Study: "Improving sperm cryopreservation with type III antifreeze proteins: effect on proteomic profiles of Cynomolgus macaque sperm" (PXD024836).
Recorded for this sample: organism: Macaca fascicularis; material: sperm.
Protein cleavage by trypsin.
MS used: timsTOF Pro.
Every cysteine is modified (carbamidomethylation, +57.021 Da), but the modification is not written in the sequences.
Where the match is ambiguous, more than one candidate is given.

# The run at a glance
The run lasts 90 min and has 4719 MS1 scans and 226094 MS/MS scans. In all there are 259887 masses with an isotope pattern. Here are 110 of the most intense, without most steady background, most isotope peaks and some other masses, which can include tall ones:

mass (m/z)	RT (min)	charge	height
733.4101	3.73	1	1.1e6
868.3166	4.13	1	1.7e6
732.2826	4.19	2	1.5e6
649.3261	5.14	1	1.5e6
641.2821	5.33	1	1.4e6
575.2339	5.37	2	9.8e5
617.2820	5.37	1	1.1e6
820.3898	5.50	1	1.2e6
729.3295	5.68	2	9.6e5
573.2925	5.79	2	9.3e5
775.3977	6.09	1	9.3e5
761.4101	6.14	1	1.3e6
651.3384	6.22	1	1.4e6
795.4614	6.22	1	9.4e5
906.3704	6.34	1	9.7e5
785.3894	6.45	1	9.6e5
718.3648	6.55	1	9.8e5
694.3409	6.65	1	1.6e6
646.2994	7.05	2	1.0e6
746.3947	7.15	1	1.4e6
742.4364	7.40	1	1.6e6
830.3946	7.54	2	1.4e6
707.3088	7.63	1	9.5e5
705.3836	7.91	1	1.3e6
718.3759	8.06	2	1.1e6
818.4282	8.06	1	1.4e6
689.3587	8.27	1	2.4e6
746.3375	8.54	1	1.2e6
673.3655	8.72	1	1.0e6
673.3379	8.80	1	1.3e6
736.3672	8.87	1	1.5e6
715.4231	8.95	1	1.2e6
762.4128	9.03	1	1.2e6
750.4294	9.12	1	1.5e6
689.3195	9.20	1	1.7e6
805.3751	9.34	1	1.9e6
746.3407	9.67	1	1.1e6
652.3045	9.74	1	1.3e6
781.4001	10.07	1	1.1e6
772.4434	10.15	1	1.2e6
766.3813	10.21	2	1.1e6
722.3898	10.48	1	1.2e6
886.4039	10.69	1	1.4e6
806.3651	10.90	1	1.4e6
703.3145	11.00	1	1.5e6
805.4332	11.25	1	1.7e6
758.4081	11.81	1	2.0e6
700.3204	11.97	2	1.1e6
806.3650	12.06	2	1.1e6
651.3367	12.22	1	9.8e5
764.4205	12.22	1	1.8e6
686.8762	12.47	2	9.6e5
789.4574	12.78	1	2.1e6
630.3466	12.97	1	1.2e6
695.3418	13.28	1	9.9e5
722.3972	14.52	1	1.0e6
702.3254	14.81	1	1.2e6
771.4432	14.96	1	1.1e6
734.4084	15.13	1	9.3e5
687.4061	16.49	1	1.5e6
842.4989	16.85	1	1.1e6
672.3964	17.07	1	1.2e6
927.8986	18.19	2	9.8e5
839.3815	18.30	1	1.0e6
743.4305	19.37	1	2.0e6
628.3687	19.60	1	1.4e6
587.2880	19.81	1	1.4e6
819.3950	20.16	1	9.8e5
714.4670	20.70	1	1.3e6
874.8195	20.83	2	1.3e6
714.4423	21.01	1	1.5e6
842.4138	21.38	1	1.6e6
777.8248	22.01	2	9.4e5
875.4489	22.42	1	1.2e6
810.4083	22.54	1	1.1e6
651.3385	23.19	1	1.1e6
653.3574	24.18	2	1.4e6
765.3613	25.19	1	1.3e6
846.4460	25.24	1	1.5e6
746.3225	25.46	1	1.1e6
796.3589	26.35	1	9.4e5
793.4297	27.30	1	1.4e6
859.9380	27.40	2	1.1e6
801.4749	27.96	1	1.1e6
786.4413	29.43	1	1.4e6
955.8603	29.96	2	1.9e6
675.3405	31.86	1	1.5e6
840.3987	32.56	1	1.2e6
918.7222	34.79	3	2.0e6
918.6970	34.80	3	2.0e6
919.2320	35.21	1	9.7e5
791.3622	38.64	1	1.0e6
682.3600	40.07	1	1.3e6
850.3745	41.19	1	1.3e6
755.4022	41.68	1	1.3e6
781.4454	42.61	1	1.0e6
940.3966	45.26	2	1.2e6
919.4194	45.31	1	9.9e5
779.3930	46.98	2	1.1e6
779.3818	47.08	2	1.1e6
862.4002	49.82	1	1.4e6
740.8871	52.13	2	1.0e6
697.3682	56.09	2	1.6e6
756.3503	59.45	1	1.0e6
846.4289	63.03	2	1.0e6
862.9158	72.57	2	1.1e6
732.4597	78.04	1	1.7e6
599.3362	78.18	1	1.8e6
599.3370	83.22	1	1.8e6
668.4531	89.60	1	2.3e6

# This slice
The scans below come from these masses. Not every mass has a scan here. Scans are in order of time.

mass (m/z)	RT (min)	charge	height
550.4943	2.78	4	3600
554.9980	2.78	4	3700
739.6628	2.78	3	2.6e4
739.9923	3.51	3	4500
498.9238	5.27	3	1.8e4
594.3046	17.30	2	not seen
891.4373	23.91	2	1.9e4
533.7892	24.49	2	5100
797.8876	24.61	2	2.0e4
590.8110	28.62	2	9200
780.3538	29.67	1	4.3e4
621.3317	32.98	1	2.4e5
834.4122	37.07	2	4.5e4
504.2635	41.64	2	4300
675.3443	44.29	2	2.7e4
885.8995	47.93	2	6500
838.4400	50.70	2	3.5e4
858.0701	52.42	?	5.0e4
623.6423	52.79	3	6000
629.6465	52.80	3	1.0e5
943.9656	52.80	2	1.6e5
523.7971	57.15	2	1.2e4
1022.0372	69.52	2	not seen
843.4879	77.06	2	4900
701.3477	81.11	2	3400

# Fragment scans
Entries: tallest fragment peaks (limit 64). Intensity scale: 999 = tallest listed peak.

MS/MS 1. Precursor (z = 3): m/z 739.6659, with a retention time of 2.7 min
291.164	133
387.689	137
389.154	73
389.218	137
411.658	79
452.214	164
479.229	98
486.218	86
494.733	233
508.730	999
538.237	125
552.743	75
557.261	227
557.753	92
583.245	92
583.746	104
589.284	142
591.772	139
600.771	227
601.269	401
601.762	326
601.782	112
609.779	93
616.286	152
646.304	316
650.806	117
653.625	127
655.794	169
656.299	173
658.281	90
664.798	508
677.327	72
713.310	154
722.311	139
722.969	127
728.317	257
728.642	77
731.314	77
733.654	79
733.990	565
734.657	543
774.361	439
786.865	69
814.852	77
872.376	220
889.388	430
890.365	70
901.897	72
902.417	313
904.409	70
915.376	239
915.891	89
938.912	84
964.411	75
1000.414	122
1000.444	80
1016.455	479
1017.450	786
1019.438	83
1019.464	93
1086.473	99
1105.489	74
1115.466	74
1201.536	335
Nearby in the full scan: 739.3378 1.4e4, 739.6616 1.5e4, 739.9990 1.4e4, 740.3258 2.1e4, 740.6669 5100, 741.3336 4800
Sequences that fit:
#1 GGQVHHGTQNPSQDQGNSPSGK	very strong
Fragment ions:
291.164: y3
387.689: b8++
479.229: b5
508.730: b10++
552.743: y11++
557.261: b11++
589.284: y6
591.772: b12-H2O++
600.771: b12++
601.269: y12++
616.286: b6
646.304: y7
655.794: b13-H2O++
656.299: b13-NH3++
658.281: y13++
664.798: b13++
713.310: b14-H2O++
722.311: b14++
733.654: precursor-H2O+++
733.990: precursor-NH3+++
774.361: b8
814.852: b16++
872.376: y9-NH3
889.388: y9
902.417: b9
915.376: b18++
1000.414: y10-NH3
1016.455: b10
1017.450: y10
1086.473: y11-H2O
1201.536: y12

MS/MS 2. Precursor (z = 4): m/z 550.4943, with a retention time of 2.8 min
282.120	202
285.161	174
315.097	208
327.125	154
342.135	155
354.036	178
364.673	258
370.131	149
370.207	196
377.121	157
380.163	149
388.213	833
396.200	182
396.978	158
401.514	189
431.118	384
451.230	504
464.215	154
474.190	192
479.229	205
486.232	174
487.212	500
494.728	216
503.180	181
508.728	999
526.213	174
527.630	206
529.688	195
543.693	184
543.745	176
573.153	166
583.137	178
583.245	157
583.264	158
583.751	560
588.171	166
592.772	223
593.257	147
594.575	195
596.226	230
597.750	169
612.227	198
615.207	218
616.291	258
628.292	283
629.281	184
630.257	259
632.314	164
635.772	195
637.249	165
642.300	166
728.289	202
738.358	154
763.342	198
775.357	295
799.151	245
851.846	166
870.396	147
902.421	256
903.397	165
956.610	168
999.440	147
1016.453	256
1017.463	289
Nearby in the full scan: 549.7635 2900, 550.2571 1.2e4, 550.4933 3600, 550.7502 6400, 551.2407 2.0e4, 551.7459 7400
Sequences that fit:
#1 GGQVHHGTQNPSQDQGNS(-18.01)PSGK	very weak
#2 GGQVHHGTQNPS(-18.01)QDQGNSPSGK	very weak
#3 GGQVHHGTQNPSQD(-18.01)QGNSPSGK	very weak
Fragment ions, taking the likeliest candidate:
370.207: y4-H2O
388.213: y4
479.229: b5
508.728: b10++
543.745: y11++
583.264: y12-H2O++
583.751: y12-NH3++
616.291: b6
628.292: y7
738.358: y8-H2O
902.421: b9
999.440: y10
1016.453: b10
1017.463: b10 M+1

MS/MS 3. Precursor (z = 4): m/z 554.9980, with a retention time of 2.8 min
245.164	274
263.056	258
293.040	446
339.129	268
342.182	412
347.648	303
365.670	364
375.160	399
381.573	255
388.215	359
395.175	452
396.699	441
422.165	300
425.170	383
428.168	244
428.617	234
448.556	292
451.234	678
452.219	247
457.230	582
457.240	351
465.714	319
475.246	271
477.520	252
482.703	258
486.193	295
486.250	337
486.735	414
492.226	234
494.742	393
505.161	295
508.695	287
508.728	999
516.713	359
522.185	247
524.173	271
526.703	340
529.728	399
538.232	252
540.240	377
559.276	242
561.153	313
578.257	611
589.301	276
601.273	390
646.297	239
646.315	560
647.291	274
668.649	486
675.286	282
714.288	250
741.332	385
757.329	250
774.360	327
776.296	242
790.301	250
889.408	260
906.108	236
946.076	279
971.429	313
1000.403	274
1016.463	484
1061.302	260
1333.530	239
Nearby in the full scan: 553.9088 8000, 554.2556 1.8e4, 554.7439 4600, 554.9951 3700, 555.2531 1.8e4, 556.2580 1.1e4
Same neutral mass as scan 1, at another charge and at about the same time. Shared peaks include that scan's b8, b10, b10++, y7, y9 and y12++.
Sequences that fit:
#1 GGQVHHGTQNPSQDQGNSPSGK	strong
Fragment ions:
342.182: b4
388.215: y4
457.240: y5-H2O
475.246: y5
508.728: b10++
589.301: y6
601.273: y12++
646.315: y7
757.329: b8-NH3
774.360: b8
889.408: y9
1016.463: b10

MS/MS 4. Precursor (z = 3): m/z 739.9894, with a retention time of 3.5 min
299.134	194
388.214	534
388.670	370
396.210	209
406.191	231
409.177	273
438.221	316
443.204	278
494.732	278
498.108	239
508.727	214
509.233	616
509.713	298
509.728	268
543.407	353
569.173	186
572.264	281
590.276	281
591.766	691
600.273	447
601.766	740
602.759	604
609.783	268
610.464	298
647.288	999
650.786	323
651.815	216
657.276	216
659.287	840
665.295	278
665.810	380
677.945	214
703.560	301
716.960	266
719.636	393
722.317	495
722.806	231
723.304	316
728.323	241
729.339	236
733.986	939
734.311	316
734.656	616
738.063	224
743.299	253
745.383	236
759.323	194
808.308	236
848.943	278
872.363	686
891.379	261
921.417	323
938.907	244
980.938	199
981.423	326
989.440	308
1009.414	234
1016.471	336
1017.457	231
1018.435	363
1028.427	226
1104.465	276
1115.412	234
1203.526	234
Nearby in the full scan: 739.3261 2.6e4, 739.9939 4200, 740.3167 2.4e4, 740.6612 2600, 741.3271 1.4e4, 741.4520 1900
Relative to scan 1, this peptide measures about 0.97 Da heavier. Recurring here: scan 1's b10, b10++ and b14++. Shifted by that mass, divided by the ion's charge: that scan's y7 to 647.288, y10 to 1018.435, y12++ to 601.766.
Sequences that fit:
#1 GGQVHHGTQNPSQDQGN(+0.98)SPSGK	moderate
Fragment ions:
299.134: internal NPS
388.214: y4
443.204: b9-NH3++
508.727: b10++
509.728: y10++
572.264: y6-H2O
590.276: y6
591.766: b12-H2O++
601.766: y12++
647.288: y7
722.317: b14++
722.806: y14++
723.304: y14++ M+1
733.986: precursor-H2O+++
734.311: precursor-NH3+++
872.363: b17++
938.907: y18++
1016.471: b10
1018.435: y10

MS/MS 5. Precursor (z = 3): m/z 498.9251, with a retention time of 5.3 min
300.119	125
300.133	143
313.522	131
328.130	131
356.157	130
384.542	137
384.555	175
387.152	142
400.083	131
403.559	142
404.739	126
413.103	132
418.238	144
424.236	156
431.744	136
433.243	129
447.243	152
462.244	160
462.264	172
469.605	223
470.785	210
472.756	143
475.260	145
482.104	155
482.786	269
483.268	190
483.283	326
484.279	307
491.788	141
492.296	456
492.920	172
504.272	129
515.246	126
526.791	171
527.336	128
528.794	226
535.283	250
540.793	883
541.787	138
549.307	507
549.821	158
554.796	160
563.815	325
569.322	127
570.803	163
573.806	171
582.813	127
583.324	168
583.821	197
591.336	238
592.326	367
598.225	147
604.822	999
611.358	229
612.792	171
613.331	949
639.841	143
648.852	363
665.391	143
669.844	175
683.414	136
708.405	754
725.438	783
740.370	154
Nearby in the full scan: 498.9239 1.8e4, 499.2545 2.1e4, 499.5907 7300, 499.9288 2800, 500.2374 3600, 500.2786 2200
Sequences that fit: unassigned

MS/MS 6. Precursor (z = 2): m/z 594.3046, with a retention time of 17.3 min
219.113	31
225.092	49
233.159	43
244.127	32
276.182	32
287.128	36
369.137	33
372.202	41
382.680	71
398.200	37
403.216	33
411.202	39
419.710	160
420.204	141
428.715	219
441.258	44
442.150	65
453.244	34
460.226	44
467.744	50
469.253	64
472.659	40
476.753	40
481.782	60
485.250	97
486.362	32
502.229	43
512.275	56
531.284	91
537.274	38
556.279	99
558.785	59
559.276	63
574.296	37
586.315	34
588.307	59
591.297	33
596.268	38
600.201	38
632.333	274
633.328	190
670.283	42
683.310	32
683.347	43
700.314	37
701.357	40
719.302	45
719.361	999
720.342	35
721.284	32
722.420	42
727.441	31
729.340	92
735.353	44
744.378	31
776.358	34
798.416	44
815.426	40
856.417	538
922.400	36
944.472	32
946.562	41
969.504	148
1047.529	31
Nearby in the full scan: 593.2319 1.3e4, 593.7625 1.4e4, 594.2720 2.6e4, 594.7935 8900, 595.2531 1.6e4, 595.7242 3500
Sequences that fit:
#1 AFLHSTVQER	very strong
Fragment ions:
219.113: b2
287.128: y2-NH3
419.710: y7-H2O++
420.204: y7-NH3++
428.715: y7++
441.258: a4
469.253: b4
485.250: y8++
531.284: y4
556.279: b5
558.785: y9++
632.333: y5
701.357: y6-H2O
719.361: y6
856.417: y7
969.504: y8

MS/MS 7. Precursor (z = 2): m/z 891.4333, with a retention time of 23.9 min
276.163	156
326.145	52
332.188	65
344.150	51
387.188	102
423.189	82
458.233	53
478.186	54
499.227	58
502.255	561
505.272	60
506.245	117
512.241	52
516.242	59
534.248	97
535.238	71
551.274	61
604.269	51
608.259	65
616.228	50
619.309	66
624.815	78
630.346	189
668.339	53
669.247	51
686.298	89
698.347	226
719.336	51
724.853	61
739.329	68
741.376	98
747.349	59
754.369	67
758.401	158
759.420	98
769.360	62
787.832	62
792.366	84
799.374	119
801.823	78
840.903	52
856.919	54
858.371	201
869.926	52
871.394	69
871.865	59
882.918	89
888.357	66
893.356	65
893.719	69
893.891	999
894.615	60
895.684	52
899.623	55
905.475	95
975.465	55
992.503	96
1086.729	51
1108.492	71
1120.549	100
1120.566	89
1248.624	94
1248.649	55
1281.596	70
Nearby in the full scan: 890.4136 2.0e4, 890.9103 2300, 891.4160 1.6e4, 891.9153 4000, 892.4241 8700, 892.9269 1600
Sequences that fit:
#1 AISDFQQSFQKPETR	very strong
Fragment ions:
276.163: y2
344.150: internal QQS
387.188: b4
478.186: internal SDFQ
502.255: y4
516.242: b5-H2O
534.248: b5
624.815: y10++
630.346: y5
698.347: y11++
741.376: y6-NH3
747.349: y12-NH3++
758.401: y6
799.374: y13++
882.918: precursor-NH3++
905.475: y7
975.465: y8-NH3
992.503: y8
1120.566: y9
1248.624: y10

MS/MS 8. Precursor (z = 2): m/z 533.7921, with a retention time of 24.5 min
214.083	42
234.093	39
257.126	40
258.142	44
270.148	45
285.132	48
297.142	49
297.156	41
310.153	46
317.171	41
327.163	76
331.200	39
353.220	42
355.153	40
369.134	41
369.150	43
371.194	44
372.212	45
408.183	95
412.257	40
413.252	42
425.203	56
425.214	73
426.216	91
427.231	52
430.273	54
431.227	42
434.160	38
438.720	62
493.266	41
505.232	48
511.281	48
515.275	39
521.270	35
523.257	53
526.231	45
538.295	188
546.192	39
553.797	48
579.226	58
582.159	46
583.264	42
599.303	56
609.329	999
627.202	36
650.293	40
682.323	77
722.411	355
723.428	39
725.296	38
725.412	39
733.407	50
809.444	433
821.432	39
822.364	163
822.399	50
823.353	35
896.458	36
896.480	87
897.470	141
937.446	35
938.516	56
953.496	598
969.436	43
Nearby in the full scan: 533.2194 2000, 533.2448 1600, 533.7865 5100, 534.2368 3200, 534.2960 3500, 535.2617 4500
Sequences that fit:
#1 LGSSIALYSR	very strong
Fragment ions:
258.142: b3
327.163: b4-H2O
408.183: y3-NH3
425.214: y3
511.281: b6-H2O
521.270: y4-NH3
538.295: y4
609.329: y5
722.411: y6
809.444: y7
896.480: y8
953.496: y9

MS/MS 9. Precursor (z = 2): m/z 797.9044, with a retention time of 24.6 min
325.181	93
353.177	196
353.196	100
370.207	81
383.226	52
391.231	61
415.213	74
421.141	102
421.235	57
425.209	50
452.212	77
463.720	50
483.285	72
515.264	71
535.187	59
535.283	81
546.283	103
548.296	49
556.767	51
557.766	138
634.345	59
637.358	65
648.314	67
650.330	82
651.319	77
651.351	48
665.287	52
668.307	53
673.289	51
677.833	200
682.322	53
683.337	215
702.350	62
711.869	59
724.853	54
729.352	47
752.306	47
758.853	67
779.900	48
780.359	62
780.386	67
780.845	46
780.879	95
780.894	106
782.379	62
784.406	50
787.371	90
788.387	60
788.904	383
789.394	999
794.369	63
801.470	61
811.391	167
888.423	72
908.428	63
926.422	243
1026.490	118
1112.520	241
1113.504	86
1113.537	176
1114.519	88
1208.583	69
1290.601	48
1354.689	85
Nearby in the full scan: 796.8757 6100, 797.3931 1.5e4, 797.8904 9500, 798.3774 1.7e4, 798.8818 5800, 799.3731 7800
Sequences that fit:
#1 QLQISVDQHGDNLK	very strong
Fragment ions:
353.177: b3-NH3
370.207: b3
415.213: internal ISVD
463.720: y8++
483.285: b4
546.283: y5
556.767: y10++
668.307: b12++
683.337: y6
724.853: b13++
784.406: b7
788.904: precursor-H2O++
789.394: precursor-NH3++
794.369: y7-NH3
811.391: y7
908.428: y8-H2O
926.422: y8
1112.520: y10
1208.583: y11-NH3

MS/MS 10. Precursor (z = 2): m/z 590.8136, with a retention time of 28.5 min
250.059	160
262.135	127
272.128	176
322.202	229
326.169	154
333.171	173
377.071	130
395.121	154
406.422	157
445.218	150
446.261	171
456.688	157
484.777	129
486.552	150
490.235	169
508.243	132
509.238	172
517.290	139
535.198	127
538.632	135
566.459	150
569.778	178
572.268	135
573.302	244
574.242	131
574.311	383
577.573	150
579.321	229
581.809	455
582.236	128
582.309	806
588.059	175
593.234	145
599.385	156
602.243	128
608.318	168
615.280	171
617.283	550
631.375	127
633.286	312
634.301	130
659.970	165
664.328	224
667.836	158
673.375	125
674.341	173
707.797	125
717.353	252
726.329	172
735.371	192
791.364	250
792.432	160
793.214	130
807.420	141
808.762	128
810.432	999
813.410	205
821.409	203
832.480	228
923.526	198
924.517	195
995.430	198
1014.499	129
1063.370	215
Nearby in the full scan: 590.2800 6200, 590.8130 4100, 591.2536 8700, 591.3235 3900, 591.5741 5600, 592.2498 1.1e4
Sequences that fit:
#1 EQLHVQLADK	very strong
Fragment ions:
262.135: y2
333.171: y3
490.235: b4-H2O
508.243: b4
517.290: y9-H2O++
574.311: y5
581.809: precursor-H2O++
673.375: y6
717.353: b6-H2O
735.371: b6
810.432: y7

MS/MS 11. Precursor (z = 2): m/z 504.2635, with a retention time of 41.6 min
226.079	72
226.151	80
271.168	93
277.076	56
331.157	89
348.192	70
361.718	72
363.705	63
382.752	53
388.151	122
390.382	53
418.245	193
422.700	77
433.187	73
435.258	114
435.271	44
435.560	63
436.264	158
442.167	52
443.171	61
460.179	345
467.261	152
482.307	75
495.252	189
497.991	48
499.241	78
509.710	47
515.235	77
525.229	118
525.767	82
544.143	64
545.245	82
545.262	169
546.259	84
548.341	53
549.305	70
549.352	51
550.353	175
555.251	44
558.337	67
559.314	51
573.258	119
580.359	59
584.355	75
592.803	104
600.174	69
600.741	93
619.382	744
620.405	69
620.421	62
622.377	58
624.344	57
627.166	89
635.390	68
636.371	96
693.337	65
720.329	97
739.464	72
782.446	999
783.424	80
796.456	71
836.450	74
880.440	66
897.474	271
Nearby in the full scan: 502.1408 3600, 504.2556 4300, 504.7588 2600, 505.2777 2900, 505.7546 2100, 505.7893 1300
Sequences that fit:
#1 QD(-18.01)YALFLR	weak
Fragment ions:
226.079: b2
271.168: y2-NH3
418.245: y3-NH3
435.271: y3
442.167: b4-H2O
460.179: b4
495.252: precursor-H2O++
545.262: a5
548.341: y4
555.251: b5-H2O
573.258: b5
619.382: y5
720.329: b6
782.446: y6

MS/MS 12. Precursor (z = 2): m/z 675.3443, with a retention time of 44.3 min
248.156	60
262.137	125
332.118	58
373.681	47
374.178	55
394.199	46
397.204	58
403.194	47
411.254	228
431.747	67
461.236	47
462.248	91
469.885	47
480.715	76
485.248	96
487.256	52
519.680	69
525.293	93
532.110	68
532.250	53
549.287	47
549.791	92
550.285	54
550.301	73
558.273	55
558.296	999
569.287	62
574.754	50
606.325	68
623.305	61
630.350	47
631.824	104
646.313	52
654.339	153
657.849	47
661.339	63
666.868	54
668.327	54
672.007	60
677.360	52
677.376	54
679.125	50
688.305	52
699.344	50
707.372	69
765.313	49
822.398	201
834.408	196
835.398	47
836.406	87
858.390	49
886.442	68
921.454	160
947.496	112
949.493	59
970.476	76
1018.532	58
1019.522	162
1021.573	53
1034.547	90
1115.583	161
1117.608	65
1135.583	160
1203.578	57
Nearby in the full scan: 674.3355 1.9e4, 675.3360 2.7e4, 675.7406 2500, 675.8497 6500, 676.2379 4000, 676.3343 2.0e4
Sequences that fit:
#1 SFPAIDKETVDK	very strong
Fragment ions:
262.137: y2
397.204: internal PAID
403.194: b4
462.248: y4
549.287: y10-H2O++
558.296: y10++
631.824: y11++
654.339: internal PAIDKE
834.408: y7
947.496: y8
1018.532: y9
1115.583: y10
1203.578: b11

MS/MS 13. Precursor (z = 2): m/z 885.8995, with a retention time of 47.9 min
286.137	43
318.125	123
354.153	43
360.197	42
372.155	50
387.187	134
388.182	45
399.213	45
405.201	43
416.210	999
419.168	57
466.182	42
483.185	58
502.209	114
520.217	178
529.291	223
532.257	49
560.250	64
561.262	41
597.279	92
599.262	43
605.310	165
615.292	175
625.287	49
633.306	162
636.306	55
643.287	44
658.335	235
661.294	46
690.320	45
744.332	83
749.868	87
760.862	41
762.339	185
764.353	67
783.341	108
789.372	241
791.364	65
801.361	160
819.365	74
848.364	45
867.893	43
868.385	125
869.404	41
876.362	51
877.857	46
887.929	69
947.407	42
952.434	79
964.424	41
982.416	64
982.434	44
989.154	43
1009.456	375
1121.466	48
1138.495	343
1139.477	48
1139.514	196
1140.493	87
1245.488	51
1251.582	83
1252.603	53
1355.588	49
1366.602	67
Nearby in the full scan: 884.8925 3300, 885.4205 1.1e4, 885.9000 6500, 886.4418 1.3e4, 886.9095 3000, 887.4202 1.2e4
Sequences that fit:
#1 TTTTDIEGYMELPDGK	very strong
Fragment ions:
286.137: b3-H2O
318.125: internal TTD
387.187: b4-H2O
416.210: y4
502.209: b5-H2O
520.217: b5
529.291: y5
605.310: a6
615.292: b6-H2O
633.306: b6
658.335: y6
744.332: b7-H2O
762.339: b7
789.372: y7
791.364: a8
801.361: b8-H2O
819.365: b8
952.434: y8
964.424: b9-H2O
982.434: b9
1009.456: y9
1121.466: y10-NH3
1138.495: y10
1251.582: y11
1355.588: b12
1366.602: y12

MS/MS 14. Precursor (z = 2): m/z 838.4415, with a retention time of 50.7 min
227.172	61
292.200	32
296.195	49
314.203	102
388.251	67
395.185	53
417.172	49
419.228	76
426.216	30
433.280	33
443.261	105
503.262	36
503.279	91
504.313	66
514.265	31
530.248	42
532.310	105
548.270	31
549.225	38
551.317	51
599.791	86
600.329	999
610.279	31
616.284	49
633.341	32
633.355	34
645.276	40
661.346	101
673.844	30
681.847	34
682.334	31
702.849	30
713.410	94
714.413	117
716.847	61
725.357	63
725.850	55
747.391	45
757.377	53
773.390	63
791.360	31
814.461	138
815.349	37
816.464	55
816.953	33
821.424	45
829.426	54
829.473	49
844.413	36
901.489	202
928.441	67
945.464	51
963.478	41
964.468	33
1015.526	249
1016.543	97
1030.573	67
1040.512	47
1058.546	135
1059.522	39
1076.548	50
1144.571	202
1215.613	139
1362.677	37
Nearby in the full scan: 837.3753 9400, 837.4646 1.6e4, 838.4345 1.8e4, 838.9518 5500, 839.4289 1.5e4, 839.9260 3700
Sequences that fit:
#1 LLSFAENSTIPDIQK	very strong
Fragment ions:
227.172: b2
296.195: b3-H2O
314.203: b3
388.251: y3
443.261: b4-H2O
503.279: y4
504.313: a5
532.310: b5
599.791: y11-NH3++
600.329: y5
633.355: a6
661.346: b6
681.847: y12++
713.410: y6
716.847: y13-NH3++
725.357: y13++
757.377: b7-H2O
773.390: y14-NH3++
814.461: y7
829.426: precursor-H2O++
844.413: b8-H2O
901.489: y8
945.464: b9-H2O
963.478: b9
1015.526: y9
1058.546: b10-H2O
1059.522: b10-NH3
1076.548: b10
1144.571: y10
1215.613: y11
1362.677: y12

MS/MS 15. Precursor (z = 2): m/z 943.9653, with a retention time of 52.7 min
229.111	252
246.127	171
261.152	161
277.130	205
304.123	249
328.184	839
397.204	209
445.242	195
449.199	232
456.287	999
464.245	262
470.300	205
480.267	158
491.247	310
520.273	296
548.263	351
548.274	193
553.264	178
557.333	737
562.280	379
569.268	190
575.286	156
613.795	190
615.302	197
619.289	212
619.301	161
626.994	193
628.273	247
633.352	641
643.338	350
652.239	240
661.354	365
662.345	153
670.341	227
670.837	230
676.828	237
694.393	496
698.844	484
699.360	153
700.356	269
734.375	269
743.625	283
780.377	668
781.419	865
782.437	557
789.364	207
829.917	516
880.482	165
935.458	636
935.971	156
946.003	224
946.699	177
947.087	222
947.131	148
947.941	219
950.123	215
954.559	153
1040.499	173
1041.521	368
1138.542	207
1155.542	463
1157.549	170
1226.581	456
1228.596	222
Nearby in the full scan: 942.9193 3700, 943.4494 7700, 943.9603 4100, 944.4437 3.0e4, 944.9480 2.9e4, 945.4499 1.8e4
Sequences that fit:
#1 LDVYGIADCVSHTPALR	very strong
Fragment ions:
328.184: b3
456.287: y4
491.247: b4
520.273: a5
548.274: b5
557.333: y5
569.268: y10-H2O++
613.795: y11++
633.352: a6
643.338: b6-H2O
661.354: b6
670.341: y12++
670.837: y12++ M+1
694.393: y6
698.844: y13++
780.377: y14++
781.419: y7
829.917: y15++
880.482: y8
935.458: precursor-NH3++
1138.542: y10-NH3
1155.542: y10
1226.581: y11

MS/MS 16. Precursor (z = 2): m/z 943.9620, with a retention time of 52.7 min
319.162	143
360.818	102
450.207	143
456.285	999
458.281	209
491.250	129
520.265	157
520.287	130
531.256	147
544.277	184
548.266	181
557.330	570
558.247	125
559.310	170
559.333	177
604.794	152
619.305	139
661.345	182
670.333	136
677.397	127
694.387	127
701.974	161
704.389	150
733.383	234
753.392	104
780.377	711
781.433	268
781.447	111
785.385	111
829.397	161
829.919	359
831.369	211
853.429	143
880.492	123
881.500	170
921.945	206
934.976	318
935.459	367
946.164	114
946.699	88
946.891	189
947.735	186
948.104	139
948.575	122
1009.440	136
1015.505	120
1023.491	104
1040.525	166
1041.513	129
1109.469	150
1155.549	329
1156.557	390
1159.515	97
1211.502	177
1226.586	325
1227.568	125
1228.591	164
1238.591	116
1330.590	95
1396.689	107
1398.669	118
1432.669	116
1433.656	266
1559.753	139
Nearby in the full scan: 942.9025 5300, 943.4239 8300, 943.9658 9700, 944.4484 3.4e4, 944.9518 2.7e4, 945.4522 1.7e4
The same precursor as scan 15 and at about the same time. Recurring here: that scan's y6, y7, y8, y10, y11, y12++, y14++ and y15++.
Sequences that fit:
#1 LDVYGIADCVSHTPALR	very strong
Fragment ions:
456.285: y4
491.250: b4
548.266: b5
557.330: y5
604.794: y11-H2O++
661.345: b6
670.333: y12++
694.387: y6
780.377: y14++
781.433: y7
829.397: b8-H2O
829.919: y15++
880.492: y8
934.976: precursor-H2O++
935.459: precursor-NH3++
1023.491: y9-NH3
1040.525: y9
1155.549: y10
1156.557: y10 M+1
1226.586: y11
1330.590: b12
1396.689: y13
1559.753: y14

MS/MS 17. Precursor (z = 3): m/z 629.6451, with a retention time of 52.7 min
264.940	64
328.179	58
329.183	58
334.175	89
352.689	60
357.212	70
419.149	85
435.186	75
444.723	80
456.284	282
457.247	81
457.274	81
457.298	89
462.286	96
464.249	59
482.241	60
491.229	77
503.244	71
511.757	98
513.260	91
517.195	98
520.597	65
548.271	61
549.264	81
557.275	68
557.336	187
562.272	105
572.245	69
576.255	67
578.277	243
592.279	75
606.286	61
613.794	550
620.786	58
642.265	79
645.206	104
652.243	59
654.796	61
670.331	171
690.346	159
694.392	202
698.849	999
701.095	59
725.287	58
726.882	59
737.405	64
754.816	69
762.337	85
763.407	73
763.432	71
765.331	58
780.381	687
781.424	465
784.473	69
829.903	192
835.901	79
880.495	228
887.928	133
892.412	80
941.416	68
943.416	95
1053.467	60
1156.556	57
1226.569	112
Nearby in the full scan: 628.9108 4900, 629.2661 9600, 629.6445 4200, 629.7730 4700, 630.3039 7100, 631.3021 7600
Same neutral mass as scan 15, in a different charge state and at about the same time. Shared peaks include that scan's y7, y8, y11, y11++, y12++, y13++, y14++ and y15++.
Sequences that fit:
#1 LDVYGIADCVSHTPALR	very strong
Fragment ions:
328.179: b3
334.175: internal YGI
435.186: internal DVYG
456.284: y4
511.757: y9-H2O++
548.271: b5
557.336: y5
578.277: y10++
613.794: y11++
670.331: y12++
690.346: y13-NH3++
694.392: y6
698.849: y13++
763.407: y7-H2O
780.381: y14++
781.424: y7
829.903: y15++
880.495: y8
1226.569: y11

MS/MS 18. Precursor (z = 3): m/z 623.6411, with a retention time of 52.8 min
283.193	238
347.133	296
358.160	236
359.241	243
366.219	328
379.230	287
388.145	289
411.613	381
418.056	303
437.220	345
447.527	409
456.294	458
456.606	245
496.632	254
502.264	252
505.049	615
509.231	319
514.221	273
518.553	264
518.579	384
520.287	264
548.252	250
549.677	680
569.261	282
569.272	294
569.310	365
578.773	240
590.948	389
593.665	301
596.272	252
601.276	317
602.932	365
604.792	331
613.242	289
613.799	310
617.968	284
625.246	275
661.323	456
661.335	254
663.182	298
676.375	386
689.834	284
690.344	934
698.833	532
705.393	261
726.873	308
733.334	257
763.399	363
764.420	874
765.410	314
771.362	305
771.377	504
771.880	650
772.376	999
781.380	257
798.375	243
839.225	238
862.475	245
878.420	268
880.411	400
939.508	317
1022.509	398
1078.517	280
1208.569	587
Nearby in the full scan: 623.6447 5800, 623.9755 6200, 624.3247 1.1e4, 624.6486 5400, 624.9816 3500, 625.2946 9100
Compared with scan 16, this peptide measures about 18.01 Da lighter. The peaks in common include scan 16's y4. Shifted by that mass, divided by the ion's charge: that scan's y6 to 676.375, y8 to 862.475, y9 to 1022.509, y11 to 1208.569, y12++ to 661.335.
Sequences that fit:
#1 LDVYGIADCVSHT(-18.01)PALR	moderate
#2 LDVYGIADCVS(-18.01)HTPALR	very weak
Fragment ions, taking the likeliest candidate:
359.241: y3
456.294: y4
569.272: y10++
596.272: y11-NH3++
604.792: y11++
617.968: precursor-NH3+++
661.335: y12++
676.375: y6
689.834: y13++
771.377: y14++
771.880: y14++ M+1
772.376: y14++ M+2
862.475: y8
878.420: y16++
1022.509: y9
1208.569: y11

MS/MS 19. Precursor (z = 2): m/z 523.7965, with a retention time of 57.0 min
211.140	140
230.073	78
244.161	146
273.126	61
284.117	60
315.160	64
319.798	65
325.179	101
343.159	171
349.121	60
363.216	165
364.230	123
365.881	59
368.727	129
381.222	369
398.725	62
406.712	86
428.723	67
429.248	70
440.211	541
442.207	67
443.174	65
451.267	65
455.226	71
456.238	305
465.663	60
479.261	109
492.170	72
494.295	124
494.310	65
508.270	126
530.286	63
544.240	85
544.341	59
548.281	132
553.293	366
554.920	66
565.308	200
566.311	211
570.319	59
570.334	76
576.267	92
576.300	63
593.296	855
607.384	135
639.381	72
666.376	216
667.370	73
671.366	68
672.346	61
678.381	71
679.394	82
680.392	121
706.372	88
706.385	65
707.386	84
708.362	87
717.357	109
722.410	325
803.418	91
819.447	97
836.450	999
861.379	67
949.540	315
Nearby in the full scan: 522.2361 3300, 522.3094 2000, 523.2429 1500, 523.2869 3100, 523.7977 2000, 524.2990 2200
Sequences that fit:
#1 PINDIIHPK	very strong
Fragment ions:
211.140: b2
244.161: y2
325.179: b3
343.159: internal IND
364.230: internal IIH
381.222: y3
440.211: b4
456.238: internal INDI
494.310: y4
553.293: b5
607.384: y5
666.376: b6
722.410: y6
803.418: b7
836.450: y7
949.540: y8

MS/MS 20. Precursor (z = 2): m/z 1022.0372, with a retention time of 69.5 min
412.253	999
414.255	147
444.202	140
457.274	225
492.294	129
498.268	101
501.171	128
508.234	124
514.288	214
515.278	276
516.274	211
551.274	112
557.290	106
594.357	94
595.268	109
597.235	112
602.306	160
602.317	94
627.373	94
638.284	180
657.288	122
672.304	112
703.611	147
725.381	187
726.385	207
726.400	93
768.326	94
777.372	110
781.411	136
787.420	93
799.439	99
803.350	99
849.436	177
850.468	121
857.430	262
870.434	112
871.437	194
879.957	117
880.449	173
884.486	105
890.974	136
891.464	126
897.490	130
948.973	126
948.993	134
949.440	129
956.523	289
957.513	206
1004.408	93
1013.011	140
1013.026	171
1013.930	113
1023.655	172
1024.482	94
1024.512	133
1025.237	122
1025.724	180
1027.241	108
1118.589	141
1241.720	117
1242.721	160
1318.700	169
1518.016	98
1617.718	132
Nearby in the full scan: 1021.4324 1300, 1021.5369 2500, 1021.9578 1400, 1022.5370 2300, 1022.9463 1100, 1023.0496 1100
Sequences that fit:
#1 LGLQPSESIFLDDLGPNVK picked at isotope +1	moderate
Fragment ions:
412.253: b4
457.274: y4
514.288: y5
627.373: y6
725.381: b7
726.385: b7 M+1
857.430: y8
871.437: y16-NH3++
879.957: y16++
1013.026: precursor-NH3++

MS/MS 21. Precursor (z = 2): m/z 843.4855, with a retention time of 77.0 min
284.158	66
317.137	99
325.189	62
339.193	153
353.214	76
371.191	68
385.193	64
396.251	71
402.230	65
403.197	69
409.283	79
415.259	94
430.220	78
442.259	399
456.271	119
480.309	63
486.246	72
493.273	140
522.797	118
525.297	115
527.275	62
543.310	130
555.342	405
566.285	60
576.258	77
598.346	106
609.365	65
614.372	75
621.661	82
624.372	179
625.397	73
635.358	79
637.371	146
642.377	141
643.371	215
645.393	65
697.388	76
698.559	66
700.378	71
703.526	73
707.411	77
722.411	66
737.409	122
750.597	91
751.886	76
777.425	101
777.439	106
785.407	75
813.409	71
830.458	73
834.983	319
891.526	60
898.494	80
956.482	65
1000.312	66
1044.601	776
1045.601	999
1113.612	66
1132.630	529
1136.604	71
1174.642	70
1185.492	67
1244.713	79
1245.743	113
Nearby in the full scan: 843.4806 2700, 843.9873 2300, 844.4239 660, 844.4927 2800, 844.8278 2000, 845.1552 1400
Sequences that fit:
#1 VLTGALSPGLAADFLLK	strong
Fragment ions:
353.214: b4-H2O
442.259: b5
522.797: y10++
555.342: b6
642.377: b7
737.409: y15++
777.439: y7
1044.601: y10
1045.601: y10 M+1
1113.612: y11-H2O
1244.713: y12

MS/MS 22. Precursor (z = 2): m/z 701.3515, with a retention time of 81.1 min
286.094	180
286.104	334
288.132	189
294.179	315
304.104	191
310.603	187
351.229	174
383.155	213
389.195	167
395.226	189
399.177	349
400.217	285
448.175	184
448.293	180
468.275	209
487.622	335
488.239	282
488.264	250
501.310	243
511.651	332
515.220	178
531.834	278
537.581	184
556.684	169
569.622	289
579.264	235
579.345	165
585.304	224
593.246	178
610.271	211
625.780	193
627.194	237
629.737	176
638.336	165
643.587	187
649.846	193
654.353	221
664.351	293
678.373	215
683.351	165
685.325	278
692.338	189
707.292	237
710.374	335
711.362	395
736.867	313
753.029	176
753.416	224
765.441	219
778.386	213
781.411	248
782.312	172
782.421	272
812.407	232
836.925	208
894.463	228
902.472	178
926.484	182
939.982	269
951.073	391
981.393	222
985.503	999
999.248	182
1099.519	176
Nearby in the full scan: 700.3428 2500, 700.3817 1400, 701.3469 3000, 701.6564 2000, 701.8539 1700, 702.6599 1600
Sequences that fit:
#1 SESLPPVTTWVW	weak
Fragment ions:
286.104: b3-H2O
692.338: y5
710.374: b7
894.463: b9-H2O
985.503: y8

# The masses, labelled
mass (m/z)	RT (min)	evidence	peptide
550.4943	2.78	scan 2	GGQVHHGTQNPSQDQGNS(-18.01)PSGK (only a guess)
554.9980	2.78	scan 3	GGQVHHGTQNPSQDQGNSPSGK
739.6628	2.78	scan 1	GGQVHHGTQNPSQDQGNSPSGK
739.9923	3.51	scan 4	GGQVHHGTQNPSQDQGN(+0.98)SPSGK (uncertain)
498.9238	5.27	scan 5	no label
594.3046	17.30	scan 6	AFLHSTVQER
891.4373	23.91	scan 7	AISDFQQSFQKPETR
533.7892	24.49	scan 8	LGSSIALYSR
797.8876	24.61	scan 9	QLQISVDQHGDNLK
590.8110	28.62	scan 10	EQLHVQLADK
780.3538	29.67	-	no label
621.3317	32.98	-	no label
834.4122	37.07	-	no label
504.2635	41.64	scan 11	QD(-18.01)YALFLR (uncertain)
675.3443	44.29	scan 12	SFPAIDKETVDK
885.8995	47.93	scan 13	TTTTDIEGYMELPDGK
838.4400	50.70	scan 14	LLSFAENSTIPDIQK
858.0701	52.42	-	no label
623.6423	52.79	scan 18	LDVYGIADCVSHT(-18.01)PALR (site uncertain)
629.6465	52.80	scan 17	LDVYGIADCVSHTPALR
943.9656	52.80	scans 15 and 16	LDVYGIADCVSHTPALR
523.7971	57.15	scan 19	PINDIIHPK
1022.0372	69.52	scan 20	LGLQPSESIFLDDLGPNVK picked at isotope +1 (uncertain)
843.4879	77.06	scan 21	VLTGALSPGLAADFLLK
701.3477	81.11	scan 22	SESLPPVTTWVW (only a guess)